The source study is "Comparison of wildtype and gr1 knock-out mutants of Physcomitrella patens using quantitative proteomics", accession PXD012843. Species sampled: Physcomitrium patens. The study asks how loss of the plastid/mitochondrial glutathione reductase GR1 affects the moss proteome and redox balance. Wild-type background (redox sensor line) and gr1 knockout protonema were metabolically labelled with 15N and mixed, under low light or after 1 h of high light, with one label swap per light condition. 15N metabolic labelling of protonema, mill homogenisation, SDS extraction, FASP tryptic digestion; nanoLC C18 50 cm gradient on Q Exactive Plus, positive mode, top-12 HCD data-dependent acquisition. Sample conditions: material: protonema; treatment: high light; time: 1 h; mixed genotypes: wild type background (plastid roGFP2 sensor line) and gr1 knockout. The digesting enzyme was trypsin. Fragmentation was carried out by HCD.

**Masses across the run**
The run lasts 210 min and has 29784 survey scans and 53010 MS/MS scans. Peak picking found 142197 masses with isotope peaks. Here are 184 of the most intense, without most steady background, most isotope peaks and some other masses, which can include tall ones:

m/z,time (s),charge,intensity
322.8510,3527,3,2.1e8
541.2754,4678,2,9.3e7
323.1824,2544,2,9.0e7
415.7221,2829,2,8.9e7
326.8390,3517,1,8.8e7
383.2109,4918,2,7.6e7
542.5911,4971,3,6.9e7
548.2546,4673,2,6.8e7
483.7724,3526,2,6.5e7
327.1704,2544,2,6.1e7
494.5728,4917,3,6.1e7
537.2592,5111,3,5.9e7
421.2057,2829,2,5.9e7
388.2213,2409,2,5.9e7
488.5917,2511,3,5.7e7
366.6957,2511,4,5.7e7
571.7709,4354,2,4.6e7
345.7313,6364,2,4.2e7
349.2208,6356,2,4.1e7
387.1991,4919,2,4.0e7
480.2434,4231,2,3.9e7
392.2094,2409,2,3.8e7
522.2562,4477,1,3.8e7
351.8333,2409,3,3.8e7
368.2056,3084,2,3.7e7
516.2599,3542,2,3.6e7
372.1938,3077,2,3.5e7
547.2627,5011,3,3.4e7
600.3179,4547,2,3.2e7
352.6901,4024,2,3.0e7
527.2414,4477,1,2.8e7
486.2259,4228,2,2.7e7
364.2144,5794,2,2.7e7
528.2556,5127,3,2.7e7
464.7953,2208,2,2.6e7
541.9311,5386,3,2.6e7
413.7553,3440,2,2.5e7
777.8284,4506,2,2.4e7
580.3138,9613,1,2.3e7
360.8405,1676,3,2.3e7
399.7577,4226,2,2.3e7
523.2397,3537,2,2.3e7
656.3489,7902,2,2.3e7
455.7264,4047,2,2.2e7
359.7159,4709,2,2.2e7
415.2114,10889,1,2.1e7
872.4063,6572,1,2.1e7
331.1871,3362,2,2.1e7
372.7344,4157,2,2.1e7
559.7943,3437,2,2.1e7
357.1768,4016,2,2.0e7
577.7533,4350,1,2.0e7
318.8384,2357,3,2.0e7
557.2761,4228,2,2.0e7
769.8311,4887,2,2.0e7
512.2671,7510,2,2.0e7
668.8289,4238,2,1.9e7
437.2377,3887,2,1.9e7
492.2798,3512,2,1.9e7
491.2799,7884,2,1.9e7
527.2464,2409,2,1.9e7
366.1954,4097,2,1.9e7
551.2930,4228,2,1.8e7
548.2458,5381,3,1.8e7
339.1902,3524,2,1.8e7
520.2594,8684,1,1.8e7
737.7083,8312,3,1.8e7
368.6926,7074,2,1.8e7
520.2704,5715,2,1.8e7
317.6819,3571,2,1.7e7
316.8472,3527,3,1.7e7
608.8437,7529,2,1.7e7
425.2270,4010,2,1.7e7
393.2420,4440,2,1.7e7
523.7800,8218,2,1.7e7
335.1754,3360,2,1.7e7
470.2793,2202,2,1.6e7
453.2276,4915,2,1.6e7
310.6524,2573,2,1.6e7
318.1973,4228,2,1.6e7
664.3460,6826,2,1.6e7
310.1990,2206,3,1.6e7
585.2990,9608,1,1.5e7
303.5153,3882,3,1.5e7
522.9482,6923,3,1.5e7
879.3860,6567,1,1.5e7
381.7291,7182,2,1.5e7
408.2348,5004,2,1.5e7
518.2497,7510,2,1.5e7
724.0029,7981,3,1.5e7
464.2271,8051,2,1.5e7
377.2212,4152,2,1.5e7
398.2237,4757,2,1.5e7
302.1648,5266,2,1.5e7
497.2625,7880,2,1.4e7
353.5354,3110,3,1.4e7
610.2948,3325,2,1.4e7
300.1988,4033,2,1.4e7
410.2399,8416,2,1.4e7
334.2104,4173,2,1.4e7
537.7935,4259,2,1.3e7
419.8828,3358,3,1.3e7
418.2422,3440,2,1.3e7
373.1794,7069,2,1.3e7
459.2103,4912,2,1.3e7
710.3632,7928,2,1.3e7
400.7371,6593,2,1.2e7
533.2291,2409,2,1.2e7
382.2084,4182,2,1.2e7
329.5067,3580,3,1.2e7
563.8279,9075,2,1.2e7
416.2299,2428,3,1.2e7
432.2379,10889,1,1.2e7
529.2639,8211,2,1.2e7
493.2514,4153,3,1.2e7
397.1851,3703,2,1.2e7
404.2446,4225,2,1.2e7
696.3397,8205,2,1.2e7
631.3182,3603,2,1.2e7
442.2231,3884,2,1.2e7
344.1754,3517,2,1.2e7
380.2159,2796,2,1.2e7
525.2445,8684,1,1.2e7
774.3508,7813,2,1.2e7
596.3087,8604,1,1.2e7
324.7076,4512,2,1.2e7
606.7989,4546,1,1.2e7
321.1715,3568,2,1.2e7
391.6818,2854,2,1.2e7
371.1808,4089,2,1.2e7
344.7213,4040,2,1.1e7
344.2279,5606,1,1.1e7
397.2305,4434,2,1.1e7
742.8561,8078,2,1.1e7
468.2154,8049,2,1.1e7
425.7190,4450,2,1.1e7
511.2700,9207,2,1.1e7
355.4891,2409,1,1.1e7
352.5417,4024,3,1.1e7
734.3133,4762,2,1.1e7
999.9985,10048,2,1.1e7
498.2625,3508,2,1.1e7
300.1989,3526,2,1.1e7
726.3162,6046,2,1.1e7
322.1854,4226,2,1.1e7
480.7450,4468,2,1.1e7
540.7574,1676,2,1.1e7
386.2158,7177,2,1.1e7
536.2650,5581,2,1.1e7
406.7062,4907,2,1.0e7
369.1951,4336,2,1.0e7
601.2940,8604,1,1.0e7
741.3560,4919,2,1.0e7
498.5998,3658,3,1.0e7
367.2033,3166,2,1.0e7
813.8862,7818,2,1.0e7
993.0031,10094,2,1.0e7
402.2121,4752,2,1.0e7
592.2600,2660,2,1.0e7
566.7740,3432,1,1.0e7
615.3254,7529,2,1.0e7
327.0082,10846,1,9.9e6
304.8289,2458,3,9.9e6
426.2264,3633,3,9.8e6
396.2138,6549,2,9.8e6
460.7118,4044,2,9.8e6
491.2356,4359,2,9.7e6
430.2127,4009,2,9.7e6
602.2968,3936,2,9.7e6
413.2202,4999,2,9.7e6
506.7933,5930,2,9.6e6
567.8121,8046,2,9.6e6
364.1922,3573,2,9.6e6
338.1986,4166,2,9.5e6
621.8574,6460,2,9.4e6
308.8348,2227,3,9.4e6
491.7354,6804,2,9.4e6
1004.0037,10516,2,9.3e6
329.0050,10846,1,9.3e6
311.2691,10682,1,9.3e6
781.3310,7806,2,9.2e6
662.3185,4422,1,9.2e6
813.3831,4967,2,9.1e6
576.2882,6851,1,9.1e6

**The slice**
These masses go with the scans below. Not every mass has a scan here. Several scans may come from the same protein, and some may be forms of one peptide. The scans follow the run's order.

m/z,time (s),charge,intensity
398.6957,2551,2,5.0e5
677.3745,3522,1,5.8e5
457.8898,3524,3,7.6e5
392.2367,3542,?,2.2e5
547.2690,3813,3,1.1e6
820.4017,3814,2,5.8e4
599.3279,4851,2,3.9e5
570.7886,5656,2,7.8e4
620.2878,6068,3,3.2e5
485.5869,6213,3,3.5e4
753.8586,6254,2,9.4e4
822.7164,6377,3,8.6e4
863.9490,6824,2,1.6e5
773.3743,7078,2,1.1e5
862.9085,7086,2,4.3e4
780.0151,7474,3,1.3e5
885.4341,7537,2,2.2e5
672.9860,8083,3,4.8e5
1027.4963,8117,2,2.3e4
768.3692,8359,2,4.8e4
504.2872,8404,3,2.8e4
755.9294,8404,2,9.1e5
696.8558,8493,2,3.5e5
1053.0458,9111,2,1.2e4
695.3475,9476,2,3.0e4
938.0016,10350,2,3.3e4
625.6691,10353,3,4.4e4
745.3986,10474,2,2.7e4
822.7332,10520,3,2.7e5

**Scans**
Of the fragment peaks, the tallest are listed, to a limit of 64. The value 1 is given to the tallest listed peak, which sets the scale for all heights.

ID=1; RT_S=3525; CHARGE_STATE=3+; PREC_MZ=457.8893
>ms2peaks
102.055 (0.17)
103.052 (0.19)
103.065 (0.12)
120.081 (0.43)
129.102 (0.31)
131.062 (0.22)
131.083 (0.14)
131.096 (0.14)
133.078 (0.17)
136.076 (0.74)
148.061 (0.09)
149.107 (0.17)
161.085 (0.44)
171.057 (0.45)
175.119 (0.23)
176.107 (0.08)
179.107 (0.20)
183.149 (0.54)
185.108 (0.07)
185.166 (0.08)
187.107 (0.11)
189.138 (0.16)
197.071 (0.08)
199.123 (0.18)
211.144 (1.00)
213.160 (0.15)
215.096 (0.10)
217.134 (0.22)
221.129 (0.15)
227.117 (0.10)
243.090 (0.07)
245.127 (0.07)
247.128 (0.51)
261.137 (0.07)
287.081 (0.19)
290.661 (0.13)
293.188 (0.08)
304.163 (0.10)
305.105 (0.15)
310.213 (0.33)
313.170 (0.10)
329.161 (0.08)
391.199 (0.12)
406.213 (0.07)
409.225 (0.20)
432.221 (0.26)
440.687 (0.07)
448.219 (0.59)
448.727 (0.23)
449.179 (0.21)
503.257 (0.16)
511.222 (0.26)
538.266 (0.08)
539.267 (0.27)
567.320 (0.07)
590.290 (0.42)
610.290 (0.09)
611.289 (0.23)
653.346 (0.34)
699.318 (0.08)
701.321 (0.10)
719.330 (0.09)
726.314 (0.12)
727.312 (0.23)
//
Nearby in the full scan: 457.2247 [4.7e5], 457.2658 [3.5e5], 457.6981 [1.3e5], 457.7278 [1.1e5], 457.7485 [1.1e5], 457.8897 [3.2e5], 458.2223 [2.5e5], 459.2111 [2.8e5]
Annotated peaks: {"102.055": "immonium E", "120.081": "immonium F", "136.076": "immonium Y", "175.119": "y1", "304.163": "y2", "391.199": "b3", "432.221": "y3", "503.257": "y4", "590.290": "y5", "701.321": "y6-H2O", "719.330": "y6"}
First choice: FKDVYESAQER (0.99)
From: RanBD1 domain-containing protein (LOC112280360, A0A2K1KUM8)

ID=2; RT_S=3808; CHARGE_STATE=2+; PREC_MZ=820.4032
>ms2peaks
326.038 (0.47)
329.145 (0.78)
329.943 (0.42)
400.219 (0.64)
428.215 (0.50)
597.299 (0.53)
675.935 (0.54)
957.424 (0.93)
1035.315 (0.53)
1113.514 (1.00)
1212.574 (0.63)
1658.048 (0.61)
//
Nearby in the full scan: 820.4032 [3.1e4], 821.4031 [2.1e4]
Annotated peaks: {"329.145": "b4", "400.219": "a5", "428.215": "b5", "597.299": "y5", "957.424": "y9", "1113.514": "y11", "1212.574": "y12"}
First choice: AGAEVVGVSGDTPESHK (0.90)
From: thioredoxin-dependent peroxiredoxin (LOC112287191, A0A2K1JX47)

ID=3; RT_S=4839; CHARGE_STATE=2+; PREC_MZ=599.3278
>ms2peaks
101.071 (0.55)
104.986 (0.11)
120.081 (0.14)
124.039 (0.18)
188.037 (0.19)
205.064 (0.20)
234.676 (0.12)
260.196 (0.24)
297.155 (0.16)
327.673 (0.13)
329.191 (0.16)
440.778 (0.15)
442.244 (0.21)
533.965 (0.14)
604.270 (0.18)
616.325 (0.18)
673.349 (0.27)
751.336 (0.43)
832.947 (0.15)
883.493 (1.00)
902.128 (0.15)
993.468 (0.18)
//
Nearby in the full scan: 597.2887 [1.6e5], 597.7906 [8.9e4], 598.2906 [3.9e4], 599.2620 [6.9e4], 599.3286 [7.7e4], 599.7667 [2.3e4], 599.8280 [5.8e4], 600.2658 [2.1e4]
Annotated peaks: {"101.071": "immonium Q", "260.196": "y2", "297.155": "b3-H2O", "442.244": "y9++", "616.325": "y6", "673.349": "y7", "883.493": "y9"}
First choice: VSQPLGPSGDLK (0.90)
From: a variant or close relative of Photosystem II 10 kDa polypeptide, chloroplastic (LOC112293479, A0A7I4B428)

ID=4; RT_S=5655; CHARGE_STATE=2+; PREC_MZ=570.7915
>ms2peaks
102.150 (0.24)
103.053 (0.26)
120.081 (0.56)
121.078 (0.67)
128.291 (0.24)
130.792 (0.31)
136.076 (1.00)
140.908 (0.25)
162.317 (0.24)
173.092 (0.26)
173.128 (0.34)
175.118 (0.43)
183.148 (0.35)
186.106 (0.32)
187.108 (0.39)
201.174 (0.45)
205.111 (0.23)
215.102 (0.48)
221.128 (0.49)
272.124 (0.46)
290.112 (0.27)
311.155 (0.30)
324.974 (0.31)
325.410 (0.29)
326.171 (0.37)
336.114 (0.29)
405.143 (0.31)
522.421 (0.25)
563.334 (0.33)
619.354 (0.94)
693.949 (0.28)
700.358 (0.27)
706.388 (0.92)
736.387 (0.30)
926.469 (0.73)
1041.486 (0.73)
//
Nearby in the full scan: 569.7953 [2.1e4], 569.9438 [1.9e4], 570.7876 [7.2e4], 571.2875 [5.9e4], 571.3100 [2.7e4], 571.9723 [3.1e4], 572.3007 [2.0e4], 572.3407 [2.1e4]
Annotated peaks: {"136.076": "immonium Y", "175.118": "y1", "187.108": "a2", "215.102": "b2", "272.124": "b3", "619.354": "y5", "706.388": "y6", "926.469": "y8", "1041.486": "y9"}
First choice: VDGYSPIYAR (0.99)
From: Photosystem II 10 kDa polypeptide, chloroplastic (LOC112293479, A0A7I4B428)

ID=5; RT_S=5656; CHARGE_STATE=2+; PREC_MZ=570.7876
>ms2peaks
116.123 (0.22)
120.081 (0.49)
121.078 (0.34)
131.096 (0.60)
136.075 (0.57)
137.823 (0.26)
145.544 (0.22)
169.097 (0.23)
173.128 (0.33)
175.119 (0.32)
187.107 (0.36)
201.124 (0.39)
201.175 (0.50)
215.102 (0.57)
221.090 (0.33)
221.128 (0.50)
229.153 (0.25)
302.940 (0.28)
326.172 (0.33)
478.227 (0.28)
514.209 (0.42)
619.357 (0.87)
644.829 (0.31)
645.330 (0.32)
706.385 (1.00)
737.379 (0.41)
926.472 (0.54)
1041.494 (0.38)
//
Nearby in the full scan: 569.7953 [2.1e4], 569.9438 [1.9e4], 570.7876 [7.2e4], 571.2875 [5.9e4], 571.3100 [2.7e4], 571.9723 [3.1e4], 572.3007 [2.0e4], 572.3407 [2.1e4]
The same precursor as scan 4 and at about the same time. Recurring here: that scan's b2, y1, y5, y6, y8 and y9.
Annotated peaks: {"136.075": "immonium Y", "175.119": "y1", "187.107": "a2", "215.102": "b2", "619.357": "y5", "706.385": "y6", "926.472": "y8", "1041.494": "y9"}
First choice: VDGYSPIYAR (0.99)
From: Photosystem II 10 kDa polypeptide, chloroplastic (LOC112293479, A0A7I4B428)

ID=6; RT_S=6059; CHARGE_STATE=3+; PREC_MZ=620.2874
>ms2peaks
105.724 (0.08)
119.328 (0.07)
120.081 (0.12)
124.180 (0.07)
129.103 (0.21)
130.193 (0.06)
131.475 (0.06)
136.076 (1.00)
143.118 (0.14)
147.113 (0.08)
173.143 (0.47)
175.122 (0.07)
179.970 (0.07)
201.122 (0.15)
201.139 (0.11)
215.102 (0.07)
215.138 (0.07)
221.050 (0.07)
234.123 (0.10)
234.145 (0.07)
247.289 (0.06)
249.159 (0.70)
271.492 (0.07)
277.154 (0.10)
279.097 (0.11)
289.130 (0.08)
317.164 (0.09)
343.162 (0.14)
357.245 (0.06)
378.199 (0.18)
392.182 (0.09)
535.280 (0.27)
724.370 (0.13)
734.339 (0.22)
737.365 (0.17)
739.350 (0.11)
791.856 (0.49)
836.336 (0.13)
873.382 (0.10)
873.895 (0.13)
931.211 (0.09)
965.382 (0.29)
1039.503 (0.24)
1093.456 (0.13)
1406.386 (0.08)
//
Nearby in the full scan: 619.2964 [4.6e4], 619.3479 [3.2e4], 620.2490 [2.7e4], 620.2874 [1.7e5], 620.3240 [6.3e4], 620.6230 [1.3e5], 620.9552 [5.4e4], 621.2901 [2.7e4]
Annotated peaks: {"120.081": "immonium F", "129.103": "y1-H2O", "136.076": "immonium Y", "147.113": "y1", "234.145": "y2", "249.159": "a2", "277.154": "b2", "279.097": "int(YD)", "343.162": "int(DLN)", "378.199": "y4", "392.182": "b3", "734.339": "y13++", "791.856": "y14++", "836.336": "y8", "873.382": "y15++", "965.382": "y9"}
First choice: LYDLNFKEDNNDGSSK (0.99)
From: phosphopyruvate hydratase (LOC112280227, A9RBJ9)

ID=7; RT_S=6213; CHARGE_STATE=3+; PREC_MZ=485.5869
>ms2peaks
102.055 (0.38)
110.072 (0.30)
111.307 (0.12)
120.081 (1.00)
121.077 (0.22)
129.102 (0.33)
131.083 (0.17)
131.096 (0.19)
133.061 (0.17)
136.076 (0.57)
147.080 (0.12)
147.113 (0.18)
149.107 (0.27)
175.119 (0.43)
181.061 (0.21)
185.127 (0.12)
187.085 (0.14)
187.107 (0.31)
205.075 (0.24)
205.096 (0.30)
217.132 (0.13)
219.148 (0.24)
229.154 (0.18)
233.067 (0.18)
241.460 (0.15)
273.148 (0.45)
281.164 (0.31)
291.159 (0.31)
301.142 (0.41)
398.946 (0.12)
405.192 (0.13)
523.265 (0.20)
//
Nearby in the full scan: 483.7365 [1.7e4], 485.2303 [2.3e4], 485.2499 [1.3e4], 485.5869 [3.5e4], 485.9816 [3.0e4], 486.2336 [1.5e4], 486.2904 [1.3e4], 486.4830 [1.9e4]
Annotated peaks: no assignments
First choice: unknown

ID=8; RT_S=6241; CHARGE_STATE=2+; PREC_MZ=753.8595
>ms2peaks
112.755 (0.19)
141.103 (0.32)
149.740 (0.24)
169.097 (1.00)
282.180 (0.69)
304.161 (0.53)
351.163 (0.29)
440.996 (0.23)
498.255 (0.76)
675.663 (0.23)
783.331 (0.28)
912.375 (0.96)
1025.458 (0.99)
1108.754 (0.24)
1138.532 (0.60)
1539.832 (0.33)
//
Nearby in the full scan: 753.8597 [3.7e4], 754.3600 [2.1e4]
Annotated peaks: {"141.103": "int(AP-CO)", "169.097": "int(AP)", "304.161": "y2", "783.331": "y6", "912.375": "y7", "1025.458": "y8"}
First choice: EAPAIIESNYDER (0.90)
From: Cytochrome c oxidase subunit Vb (LOC112274685, A9SP33)

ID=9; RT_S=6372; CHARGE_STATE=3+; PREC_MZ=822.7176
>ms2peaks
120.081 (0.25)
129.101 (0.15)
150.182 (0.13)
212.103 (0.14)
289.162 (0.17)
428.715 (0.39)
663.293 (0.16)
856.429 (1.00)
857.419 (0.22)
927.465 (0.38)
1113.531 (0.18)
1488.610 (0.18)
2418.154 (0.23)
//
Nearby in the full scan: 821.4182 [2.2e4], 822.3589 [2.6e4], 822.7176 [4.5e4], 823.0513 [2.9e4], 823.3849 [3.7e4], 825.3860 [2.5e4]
Annotated peaks: {"120.081": "immonium F", "212.103": "int(PN)", "289.162": "y2", "428.715": "y7++", "856.429": "y7", "927.465": "y8", "1113.531": "y10-H2O"}
First choice: KYGQDATNVGDEGGFAPNIQDNR (0.60); else other (0.40)
From: phosphopyruvate hydratase (LOC112280227, A9RBJ9), if the peptide is right

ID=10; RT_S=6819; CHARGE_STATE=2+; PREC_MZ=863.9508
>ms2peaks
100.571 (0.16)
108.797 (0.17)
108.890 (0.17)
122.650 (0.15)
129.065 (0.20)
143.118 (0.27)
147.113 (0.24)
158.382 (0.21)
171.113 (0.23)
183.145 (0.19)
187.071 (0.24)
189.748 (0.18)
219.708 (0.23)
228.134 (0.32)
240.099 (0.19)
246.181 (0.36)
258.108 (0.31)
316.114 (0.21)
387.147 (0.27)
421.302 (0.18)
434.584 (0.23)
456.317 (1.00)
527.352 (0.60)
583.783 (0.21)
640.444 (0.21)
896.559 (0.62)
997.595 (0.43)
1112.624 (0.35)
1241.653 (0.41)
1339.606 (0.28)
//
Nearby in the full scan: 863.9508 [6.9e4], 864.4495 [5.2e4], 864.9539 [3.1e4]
Annotated peaks: {"129.065": "int(AG)", "143.118": "a2", "147.113": "y1", "171.113": "b2", "187.071": "int(GE)", "228.134": "b3", "240.099": "int(AGE-H2O)", "246.181": "y2", "258.108": "int(AGE)", "316.114": "int(GEE)", "456.317": "y4", "527.352": "y5", "640.444": "y6", "896.559": "y9", "997.595": "y10", "1112.624": "y11", "1241.653": "y12"}
First choice: VAGEEEDTGAQIAPIVK (0.99)
From: RanBD1 domain-containing protein (LOC112280360, A0A2K1KUM8)

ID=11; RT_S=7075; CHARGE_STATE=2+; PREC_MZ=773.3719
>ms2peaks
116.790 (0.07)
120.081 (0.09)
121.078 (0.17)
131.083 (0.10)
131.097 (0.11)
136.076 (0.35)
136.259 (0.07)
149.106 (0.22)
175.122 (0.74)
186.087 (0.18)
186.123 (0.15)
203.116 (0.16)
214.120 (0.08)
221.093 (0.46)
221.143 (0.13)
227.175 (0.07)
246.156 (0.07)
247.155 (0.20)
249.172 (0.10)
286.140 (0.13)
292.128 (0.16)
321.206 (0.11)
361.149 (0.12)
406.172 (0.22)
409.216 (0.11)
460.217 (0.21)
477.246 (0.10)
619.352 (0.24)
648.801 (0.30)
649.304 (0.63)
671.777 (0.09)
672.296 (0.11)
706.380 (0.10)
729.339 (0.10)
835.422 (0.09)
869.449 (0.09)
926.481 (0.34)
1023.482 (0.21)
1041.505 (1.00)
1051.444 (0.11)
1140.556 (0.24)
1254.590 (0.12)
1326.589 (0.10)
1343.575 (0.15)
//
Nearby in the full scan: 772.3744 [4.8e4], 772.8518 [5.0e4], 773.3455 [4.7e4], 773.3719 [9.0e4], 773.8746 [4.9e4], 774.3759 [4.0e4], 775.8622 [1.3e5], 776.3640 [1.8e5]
Compared with scan 4, the neutral mass is about 405.16 Da heavier. The peaks in common include scan 4's y1, y5, y6, y8 and y9.
Annotated peaks: {"136.076": "immonium Y", "175.122": "y1", "186.087": "int(AN)", "186.123": "int(NV-CO)", "214.120": "int(NV)", "221.093": "b2", "246.156": "y2", "292.128": "b3", "406.172": "b4", "409.216": "y3", "619.352": "y5", "706.380": "y6", "869.449": "y7", "926.481": "y8", "1023.482": "y9-H2O", "1041.505": "y9", "1140.556": "y10", "1254.590": "y11"}
First choice: YGANVDGYSPIYAR (0.99)
From: Photosystem II 10 kDa polypeptide, chloroplastic (LOC112293479, A0A7I4B428)

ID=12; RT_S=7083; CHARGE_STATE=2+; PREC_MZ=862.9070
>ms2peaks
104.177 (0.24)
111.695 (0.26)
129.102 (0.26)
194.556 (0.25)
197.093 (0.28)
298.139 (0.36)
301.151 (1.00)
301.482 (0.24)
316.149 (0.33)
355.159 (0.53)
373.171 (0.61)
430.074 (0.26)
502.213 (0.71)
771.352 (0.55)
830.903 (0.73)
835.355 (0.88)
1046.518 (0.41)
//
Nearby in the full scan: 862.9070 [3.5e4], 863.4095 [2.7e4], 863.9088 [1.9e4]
Annotated peaks: {"129.102": "y1-H2O", "197.093": "b2-H2O", "298.139": "b3-H2O", "316.149": "b3", "355.159": "b4-H2O", "373.171": "b4", "502.213": "b5", "771.352": "y7-CH4SO", "830.903": "parent-CH4SO++", "835.355": "y7", "1046.518": "y9-CH4SO"}
First choice: [Acetyl]-ATTGELFKPDAM[Oxidation]EEK (0.90)
From: CCT-beta (LOC112283349, A9TSP4)

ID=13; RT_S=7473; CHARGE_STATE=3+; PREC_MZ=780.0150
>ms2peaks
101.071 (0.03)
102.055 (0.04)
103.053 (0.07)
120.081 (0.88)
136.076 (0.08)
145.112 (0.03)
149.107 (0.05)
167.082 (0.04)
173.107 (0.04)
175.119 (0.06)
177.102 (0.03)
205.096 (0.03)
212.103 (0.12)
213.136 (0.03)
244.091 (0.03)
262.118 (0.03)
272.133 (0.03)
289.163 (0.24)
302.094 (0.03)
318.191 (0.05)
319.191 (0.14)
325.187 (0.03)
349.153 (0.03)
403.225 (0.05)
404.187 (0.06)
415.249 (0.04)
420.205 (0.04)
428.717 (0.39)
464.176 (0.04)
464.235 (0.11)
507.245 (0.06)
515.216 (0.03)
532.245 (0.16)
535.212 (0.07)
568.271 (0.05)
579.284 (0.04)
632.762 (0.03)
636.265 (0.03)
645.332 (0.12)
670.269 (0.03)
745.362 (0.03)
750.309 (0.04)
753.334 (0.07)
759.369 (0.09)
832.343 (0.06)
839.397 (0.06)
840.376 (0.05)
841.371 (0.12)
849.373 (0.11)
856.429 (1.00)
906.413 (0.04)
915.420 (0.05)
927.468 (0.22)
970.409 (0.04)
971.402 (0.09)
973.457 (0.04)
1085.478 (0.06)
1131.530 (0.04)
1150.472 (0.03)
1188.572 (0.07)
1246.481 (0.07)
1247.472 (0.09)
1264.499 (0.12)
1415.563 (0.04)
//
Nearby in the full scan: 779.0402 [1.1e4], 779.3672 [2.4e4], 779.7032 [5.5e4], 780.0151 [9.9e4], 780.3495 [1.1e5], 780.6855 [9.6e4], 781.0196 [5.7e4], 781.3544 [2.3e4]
Annotated peaks: {"101.071": "immonium Q", "102.055": "immonium E", "120.081": "immonium F", "136.076": "immonium Y", "175.119": "y1", "177.102": "int(GF-CO)", "205.096": "int(GF)", "212.103": "int(PN)", "244.091": "int(QD)", "262.118": "int(GGF)", "272.133": "y2-NH3", "289.163": "y2", "325.187": "int(PNI)", "349.153": "b3", "404.187": "y3", "420.205": "y7-NH3++", "428.717": "y7++", "464.176": "b4", "464.235": "y8++", "515.216": "y4-NH3", "532.245": "y4", "535.212": "b5", "568.271": "int(PNIQD)", "636.265": "b6", "645.332": "y5", "750.309": "b7", "759.369": "y6", "832.343": "b8-NH3", "839.397": "y7-NH3", "849.373": "b8", "856.429": "y7", "906.413": "b9", "927.468": "y8", "1150.472": "b11", "1188.572": "y11", "1246.481": "b13-H2O", "1247.472": "b13-NH3", "1264.499": "b13"}
First choice: YGQDATNVGDEGGFAPNIQDNR (0.99)
From: phosphopyruvate hydratase (LOC112280227, A9RBJ9)

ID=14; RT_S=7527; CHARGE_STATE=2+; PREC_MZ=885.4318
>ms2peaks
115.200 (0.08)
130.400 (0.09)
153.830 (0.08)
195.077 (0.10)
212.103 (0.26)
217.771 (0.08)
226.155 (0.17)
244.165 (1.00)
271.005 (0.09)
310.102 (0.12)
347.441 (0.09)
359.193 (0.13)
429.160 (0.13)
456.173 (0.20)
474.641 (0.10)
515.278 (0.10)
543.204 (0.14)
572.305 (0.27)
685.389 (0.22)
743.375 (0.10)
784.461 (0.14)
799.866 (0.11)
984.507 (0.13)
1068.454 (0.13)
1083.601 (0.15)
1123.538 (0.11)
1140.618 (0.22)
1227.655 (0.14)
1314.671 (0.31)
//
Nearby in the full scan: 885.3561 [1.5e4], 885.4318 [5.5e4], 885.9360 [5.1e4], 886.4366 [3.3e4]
Annotated peaks: {"195.077": "b2-NH3", "212.103": "b2", "226.155": "y2-H2O", "244.165": "y2", "310.102": "b3-NH3", "359.193": "y3", "429.160": "int(PDES)", "456.173": "b4", "515.278": "y5", "543.204": "b5", "572.305": "y6", "685.389": "y7", "784.461": "y8", "1068.454": "b11-NH3", "1083.601": "y11", "1140.618": "y12", "1227.655": "y13", "1314.671": "y14"}
First choice: NPDESSGGELVLGGVDPK (0.99)
From: Putative vacuaolar aspartic proteinase (Q70BT3)

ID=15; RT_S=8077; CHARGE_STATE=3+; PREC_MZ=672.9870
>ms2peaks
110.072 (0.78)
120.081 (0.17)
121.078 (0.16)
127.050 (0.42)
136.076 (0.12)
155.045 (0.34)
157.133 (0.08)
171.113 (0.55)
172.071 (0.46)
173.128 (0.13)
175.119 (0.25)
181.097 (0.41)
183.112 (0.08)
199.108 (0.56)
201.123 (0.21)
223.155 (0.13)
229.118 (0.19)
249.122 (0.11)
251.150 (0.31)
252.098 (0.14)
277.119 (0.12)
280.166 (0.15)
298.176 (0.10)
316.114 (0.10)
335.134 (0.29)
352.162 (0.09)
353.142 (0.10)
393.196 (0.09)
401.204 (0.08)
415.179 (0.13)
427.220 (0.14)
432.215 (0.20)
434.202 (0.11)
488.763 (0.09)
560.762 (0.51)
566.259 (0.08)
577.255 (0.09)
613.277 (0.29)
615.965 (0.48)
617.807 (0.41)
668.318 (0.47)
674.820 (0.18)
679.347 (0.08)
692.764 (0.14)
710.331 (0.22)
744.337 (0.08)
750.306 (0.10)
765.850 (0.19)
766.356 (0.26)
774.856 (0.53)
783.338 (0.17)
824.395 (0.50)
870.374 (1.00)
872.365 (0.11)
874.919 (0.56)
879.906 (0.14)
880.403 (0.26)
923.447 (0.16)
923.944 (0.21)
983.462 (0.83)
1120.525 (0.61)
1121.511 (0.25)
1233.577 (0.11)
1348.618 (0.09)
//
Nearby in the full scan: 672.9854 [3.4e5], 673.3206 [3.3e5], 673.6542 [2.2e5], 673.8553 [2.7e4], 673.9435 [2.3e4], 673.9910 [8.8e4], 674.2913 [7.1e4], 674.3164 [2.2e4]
Annotated peaks: {"110.072": "immonium H", "136.076": "immonium Y", "155.045": "b2-NH3", "171.113": "int(PT-CO)", "172.071": "b2", "173.128": "int(TV-CO)", "175.119": "y1", "181.097": "int(PT-H2O)", "183.112": "int(TV-H2O)", "199.108": "int(PT)", "201.123": "int(TV)", "223.155": "int(IH-CO)", "229.118": "int(VE)", "251.150": "int(IH)", "252.098": "b3-NH3", "280.166": "int(PTV-H2O)", "298.176": "int(PTV)", "316.114": "int(EAD)", "352.162": "b4-H2O", "353.142": "b4-NH3", "401.204": "int(TVEA)", "427.220": "int(PTVE)", "560.762": "y9++", "615.965": "y16+++", "617.807": "b12++", "668.318": "y5", "674.820": "y11++", "710.331": "y12++", "765.850": "y13-H2O++", "766.356": "y13-NH3++", "774.856": "y13++", "783.338": "y6", "824.395": "y14++", "870.374": "y7", "874.919": "y15++", "880.403": "b9-NH3", "923.447": "y16++", "923.944": "y16++ 13C", "983.462": "y8", "1120.525": "y9", "1233.577": "y10", "1348.618": "y11"}
First choice: GNPTVEADIHLSDGSWYR (0.99)
From: phosphopyruvate hydratase (LOC112280227, A9RBJ9)

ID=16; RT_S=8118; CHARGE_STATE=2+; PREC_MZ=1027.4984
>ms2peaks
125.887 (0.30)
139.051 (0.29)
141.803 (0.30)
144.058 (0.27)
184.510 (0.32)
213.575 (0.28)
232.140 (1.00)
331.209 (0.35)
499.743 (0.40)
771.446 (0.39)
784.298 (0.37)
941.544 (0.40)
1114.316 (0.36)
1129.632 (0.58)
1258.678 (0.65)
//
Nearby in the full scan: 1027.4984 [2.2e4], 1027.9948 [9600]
Annotated peaks: {"232.140": "y2", "331.209": "y3", "771.446": "y7", "941.544": "y9", "1129.632": "y11", "1258.678": "y12"}
First choice: GESSSSGGFESTGLNNVIVGR (0.90)
From: Putative two-pore calcium channel (PpTPC1, Q05KM6)

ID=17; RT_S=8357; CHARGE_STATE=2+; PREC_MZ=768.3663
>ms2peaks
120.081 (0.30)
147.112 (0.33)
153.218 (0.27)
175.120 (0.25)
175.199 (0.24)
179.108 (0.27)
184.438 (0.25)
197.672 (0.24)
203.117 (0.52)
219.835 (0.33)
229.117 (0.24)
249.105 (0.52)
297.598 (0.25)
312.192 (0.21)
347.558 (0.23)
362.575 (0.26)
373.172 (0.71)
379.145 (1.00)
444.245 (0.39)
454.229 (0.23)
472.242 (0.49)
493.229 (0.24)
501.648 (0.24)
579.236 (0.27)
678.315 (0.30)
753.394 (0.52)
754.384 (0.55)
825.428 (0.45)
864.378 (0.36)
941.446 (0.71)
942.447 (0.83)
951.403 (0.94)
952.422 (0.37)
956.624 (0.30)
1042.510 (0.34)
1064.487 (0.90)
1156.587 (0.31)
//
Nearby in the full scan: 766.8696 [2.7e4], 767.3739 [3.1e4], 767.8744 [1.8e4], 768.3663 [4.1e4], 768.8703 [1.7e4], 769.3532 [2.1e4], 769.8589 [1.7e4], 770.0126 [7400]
Annotated peaks: {"147.112": "y1", "373.172": "b4", "444.245": "a5", "454.229": "b5-H2O", "472.242": "b5", "579.236": "y5", "678.315": "y6", "864.378": "y8", "951.403": "y9", "1064.487": "y10"}
First choice: SGIDVISGEVGDMEK (0.99)
From: CCT-beta (LOC112283349, A9TSP4)

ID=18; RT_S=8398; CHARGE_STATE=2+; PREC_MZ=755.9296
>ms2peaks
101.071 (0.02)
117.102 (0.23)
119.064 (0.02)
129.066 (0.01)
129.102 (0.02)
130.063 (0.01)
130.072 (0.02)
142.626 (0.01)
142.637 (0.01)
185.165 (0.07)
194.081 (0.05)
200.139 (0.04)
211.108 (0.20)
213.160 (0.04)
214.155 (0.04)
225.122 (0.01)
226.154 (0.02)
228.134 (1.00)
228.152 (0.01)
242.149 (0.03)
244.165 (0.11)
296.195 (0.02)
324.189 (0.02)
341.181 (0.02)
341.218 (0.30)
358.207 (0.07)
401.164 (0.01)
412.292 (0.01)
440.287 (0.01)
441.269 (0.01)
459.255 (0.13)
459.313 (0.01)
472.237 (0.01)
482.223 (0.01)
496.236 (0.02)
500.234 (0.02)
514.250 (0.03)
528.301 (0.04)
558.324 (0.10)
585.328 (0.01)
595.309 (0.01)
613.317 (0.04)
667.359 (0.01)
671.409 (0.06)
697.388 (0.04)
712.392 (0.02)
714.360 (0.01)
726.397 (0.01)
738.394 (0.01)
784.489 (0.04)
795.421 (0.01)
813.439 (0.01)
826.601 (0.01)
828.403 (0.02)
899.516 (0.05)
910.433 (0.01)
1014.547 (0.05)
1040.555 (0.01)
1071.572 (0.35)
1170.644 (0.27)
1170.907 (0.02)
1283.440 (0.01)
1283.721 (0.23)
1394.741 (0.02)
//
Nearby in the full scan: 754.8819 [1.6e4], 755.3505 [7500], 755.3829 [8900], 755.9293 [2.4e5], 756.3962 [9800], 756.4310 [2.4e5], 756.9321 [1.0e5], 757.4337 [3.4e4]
Annotated peaks: {"101.071": "immonium Q", "129.102": "y1-H2O", "185.165": "int(IV-CO)", "200.139": "a2", "211.108": "b2-NH3", "213.160": "int(IV)", "214.155": "int(QI-CO)", "226.154": "y2-H2O", "228.134": "b2", "242.149": "int(QI)", "244.165": "y2", "324.189": "b3-NH3", "341.181": "y3-NH3", "341.218": "b3", "358.207": "y3", "401.164": "int(GDDL)", "412.292": "a4", "440.287": "b4", "441.269": "int(DLLV)", "459.255": "y4", "558.324": "y5", "595.309": "b6-NH3", "671.409": "y6", "697.388": "y13-H2O++", "784.489": "y7", "899.516": "y8", "1014.547": "y9", "1071.572": "y10", "1170.644": "y11", "1283.721": "y12", "1394.741": "y13-NH3"}
First choice: VQIVGDDLLVTNPK (0.99)
From: phosphopyruvate hydratase (LOC112280227, A9RBJ9)

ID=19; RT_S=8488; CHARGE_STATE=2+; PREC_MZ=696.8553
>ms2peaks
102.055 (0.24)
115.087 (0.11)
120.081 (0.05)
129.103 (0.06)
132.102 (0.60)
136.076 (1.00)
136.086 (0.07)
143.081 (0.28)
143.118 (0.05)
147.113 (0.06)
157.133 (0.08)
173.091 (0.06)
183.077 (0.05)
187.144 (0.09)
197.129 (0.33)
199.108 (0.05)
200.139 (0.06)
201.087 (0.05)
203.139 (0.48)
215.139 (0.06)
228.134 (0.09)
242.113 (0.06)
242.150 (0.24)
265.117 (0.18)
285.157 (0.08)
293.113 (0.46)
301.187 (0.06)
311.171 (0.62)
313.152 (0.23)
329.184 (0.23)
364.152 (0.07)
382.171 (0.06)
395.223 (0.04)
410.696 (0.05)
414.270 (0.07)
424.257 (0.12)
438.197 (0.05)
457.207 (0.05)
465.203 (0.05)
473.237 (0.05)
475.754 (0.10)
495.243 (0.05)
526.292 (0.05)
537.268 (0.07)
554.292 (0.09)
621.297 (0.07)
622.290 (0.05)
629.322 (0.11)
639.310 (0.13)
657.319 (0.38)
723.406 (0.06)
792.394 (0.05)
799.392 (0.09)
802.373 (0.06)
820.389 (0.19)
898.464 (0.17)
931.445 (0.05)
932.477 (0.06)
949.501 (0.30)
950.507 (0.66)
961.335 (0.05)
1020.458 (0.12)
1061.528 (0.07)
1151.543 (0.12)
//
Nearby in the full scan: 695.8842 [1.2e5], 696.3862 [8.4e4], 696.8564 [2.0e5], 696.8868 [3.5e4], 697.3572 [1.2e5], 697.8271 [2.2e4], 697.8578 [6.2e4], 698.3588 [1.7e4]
Annotated peaks: {"102.055": "immonium E", "115.087": "a2", "132.102": "y1", "136.076": "immonium Y", "143.081": "b2", "203.139": "y2", "242.113": "int(PSG)", "242.150": "b3", "313.152": "int(PSGA)", "364.152": "int(YEA)", "495.243": "y4", "554.292": "b7", "799.392": "b10", "898.464": "b11", "1061.528": "b12"}
First choice: AAVPSGASTGVYEAL (0.98)
From: phosphopyruvate hydratase (LOC112280227, A9RBJ9)

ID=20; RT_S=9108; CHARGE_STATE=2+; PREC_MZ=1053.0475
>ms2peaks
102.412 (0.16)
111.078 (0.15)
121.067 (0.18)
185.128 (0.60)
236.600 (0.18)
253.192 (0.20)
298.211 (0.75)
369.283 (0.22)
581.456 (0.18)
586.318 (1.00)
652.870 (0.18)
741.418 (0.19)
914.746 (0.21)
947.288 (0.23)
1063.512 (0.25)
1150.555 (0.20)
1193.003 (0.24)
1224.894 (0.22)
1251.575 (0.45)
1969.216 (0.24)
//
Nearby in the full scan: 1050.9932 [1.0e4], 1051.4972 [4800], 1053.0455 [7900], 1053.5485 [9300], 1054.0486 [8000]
Annotated peaks: {"185.128": "b2", "298.211": "b3", "586.318": "y5", "741.418": "b8", "1063.512": "y9", "1150.555": "y10", "1251.575": "y11"}
First choice: LALVTGGEITSTFNDPENVK (0.90)
From: CCT-beta (LOC112283349, A9TSP4)

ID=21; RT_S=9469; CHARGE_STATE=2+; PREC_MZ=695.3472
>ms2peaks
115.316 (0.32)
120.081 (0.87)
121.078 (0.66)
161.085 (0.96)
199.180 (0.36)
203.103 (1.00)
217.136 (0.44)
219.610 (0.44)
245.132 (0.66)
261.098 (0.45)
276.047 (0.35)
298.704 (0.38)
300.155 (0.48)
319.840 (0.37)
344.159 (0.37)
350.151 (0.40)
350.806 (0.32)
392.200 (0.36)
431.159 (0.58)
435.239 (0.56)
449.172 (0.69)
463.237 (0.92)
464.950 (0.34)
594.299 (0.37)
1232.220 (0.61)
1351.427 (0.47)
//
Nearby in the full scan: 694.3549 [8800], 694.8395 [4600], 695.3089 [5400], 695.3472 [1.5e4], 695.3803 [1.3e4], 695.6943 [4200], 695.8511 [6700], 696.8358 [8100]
Annotated peaks: no assignments
First choice: not identified

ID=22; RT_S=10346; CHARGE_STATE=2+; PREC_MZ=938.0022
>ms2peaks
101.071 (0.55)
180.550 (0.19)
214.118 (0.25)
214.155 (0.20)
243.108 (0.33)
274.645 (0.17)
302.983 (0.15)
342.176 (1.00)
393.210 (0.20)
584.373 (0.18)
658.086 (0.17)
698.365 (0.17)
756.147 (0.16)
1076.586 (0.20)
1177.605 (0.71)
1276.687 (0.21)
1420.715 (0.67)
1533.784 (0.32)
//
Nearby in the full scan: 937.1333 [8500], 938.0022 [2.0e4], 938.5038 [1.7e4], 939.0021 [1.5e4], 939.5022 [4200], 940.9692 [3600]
Annotated peaks: {"101.071": "immonium Q", "214.118": "b2", "243.108": "int(NQ)", "342.176": "b3", "1076.586": "y10", "1177.605": "y11", "1276.687": "y12", "1420.715": "y14"}
First choice: VNQIGSVTESIEAVVMAK (0.90)
From: phosphopyruvate hydratase (LOC112280227, A9RBJ9)

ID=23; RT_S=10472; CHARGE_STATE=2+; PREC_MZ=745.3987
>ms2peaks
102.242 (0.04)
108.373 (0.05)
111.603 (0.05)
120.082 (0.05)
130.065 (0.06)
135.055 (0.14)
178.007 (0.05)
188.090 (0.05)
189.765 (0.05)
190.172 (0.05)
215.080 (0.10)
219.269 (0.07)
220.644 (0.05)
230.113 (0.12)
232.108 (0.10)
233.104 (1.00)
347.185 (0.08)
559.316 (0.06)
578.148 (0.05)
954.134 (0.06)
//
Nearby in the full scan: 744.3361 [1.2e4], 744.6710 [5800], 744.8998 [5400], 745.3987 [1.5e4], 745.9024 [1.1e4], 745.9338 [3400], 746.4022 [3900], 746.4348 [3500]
Annotated peaks: no assignments
First choice: not identified

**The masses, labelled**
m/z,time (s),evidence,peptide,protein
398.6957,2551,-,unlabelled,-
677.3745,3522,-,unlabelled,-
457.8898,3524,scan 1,FKDVYESAQER,RanBD1 domain-containing protein (A0A2K1KUM8)
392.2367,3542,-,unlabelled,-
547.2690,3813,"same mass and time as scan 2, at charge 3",AGAEVVGVSGDTPESHK,thioredoxin-dependent peroxiredoxin (A0A2K1JX47)
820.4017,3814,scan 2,AGAEVVGVSGDTPESHK,thioredoxin-dependent peroxiredoxin (A0A2K1JX47)
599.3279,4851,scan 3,VSQPLGPSGDLK,"a variant or close relative of Photosystem II 10 kDa polypeptide, chloroplastic (A0A7I4B428)"
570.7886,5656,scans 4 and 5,VDGYSPIYAR,"Photosystem II 10 kDa polypeptide, chloroplastic (A0A7I4B428)"
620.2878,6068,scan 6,LYDLNFKEDNNDGSSK,phosphopyruvate hydratase (A9RBJ9)
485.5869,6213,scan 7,unlabelled,-
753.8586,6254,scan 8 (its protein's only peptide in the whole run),EAPAIIESNYDER,Cytochrome c oxidase subunit Vb (A9SP33) (rests on one peptide)
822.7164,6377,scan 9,KYGQDATNVGDEGGFAPNIQDNR (uncertain),"phosphopyruvate hydratase (A9RBJ9), if the peptide is right"
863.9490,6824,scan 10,VAGEEEDTGAQIAPIVK,RanBD1 domain-containing protein (A0A2K1KUM8)
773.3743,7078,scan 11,YGANVDGYSPIYAR,"Photosystem II 10 kDa polypeptide, chloroplastic (A0A7I4B428)"
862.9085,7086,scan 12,[Acetyl]-ATTGELFKPDAM[Oxidation]EEK,CCT-beta (A9TSP4)
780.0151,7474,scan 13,YGQDATNVGDEGGFAPNIQDNR,phosphopyruvate hydratase (A9RBJ9)
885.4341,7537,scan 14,NPDESSGGELVLGGVDPK,Putative vacuaolar aspartic proteinase (Q70BT3)
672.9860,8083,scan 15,GNPTVEADIHLSDGSWYR,phosphopyruvate hydratase (A9RBJ9)
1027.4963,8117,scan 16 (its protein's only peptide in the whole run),GESSSSGGFESTGLNNVIVGR,PpTPC1 (rests on one peptide)
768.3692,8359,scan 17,SGIDVISGEVGDMEK,CCT-beta (A9TSP4)
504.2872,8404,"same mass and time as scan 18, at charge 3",VQIVGDDLLVTNPK,phosphopyruvate hydratase (A9RBJ9)
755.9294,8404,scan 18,VQIVGDDLLVTNPK,phosphopyruvate hydratase (A9RBJ9)
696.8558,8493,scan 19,AAVPSGASTGVYEAL,phosphopyruvate hydratase (A9RBJ9)
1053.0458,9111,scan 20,LALVTGGEITSTFNDPENVK,CCT-beta (A9TSP4)
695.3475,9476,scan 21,unlabelled,-
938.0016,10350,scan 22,VNQIGSVTESIEAVVMAK,phosphopyruvate hydratase (A9RBJ9)
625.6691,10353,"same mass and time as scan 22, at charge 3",VNQIGSVTESIEAVVMAK,phosphopyruvate hydratase (A9RBJ9)
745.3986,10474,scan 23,unlabelled,-
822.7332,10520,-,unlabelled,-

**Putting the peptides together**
- Scans 1 and 10: 2 peptides of RanBD1 domain-containing protein (LOC112280360, A0A2K1KUM8). These scans cover residues 30-46 and 162-172 of its 214 residues.
- Scans 3, 4, 5 and 11: 3 peptides of Photosystem II 10 kDa polypeptide, chloroplastic (LOC112293479, A0A7I4B428) or of its close relatives.
- Scans 6, 13, 15, 18, 19 and 22: 6 peptides of phosphopyruvate hydratase (LOC112280227, A9RBJ9). These scans cover residues 17-49, 205-226, 263-278, 323-336 and 354-371 of its 445 residues. Scan 9 may belong here too.
- Scans 12, 17 and 20: 3 peptides of CCT-beta (LOC112283349, A9TSP4). These scans cover residues 2-16, 319-338 and 472-486 of its 528 residues.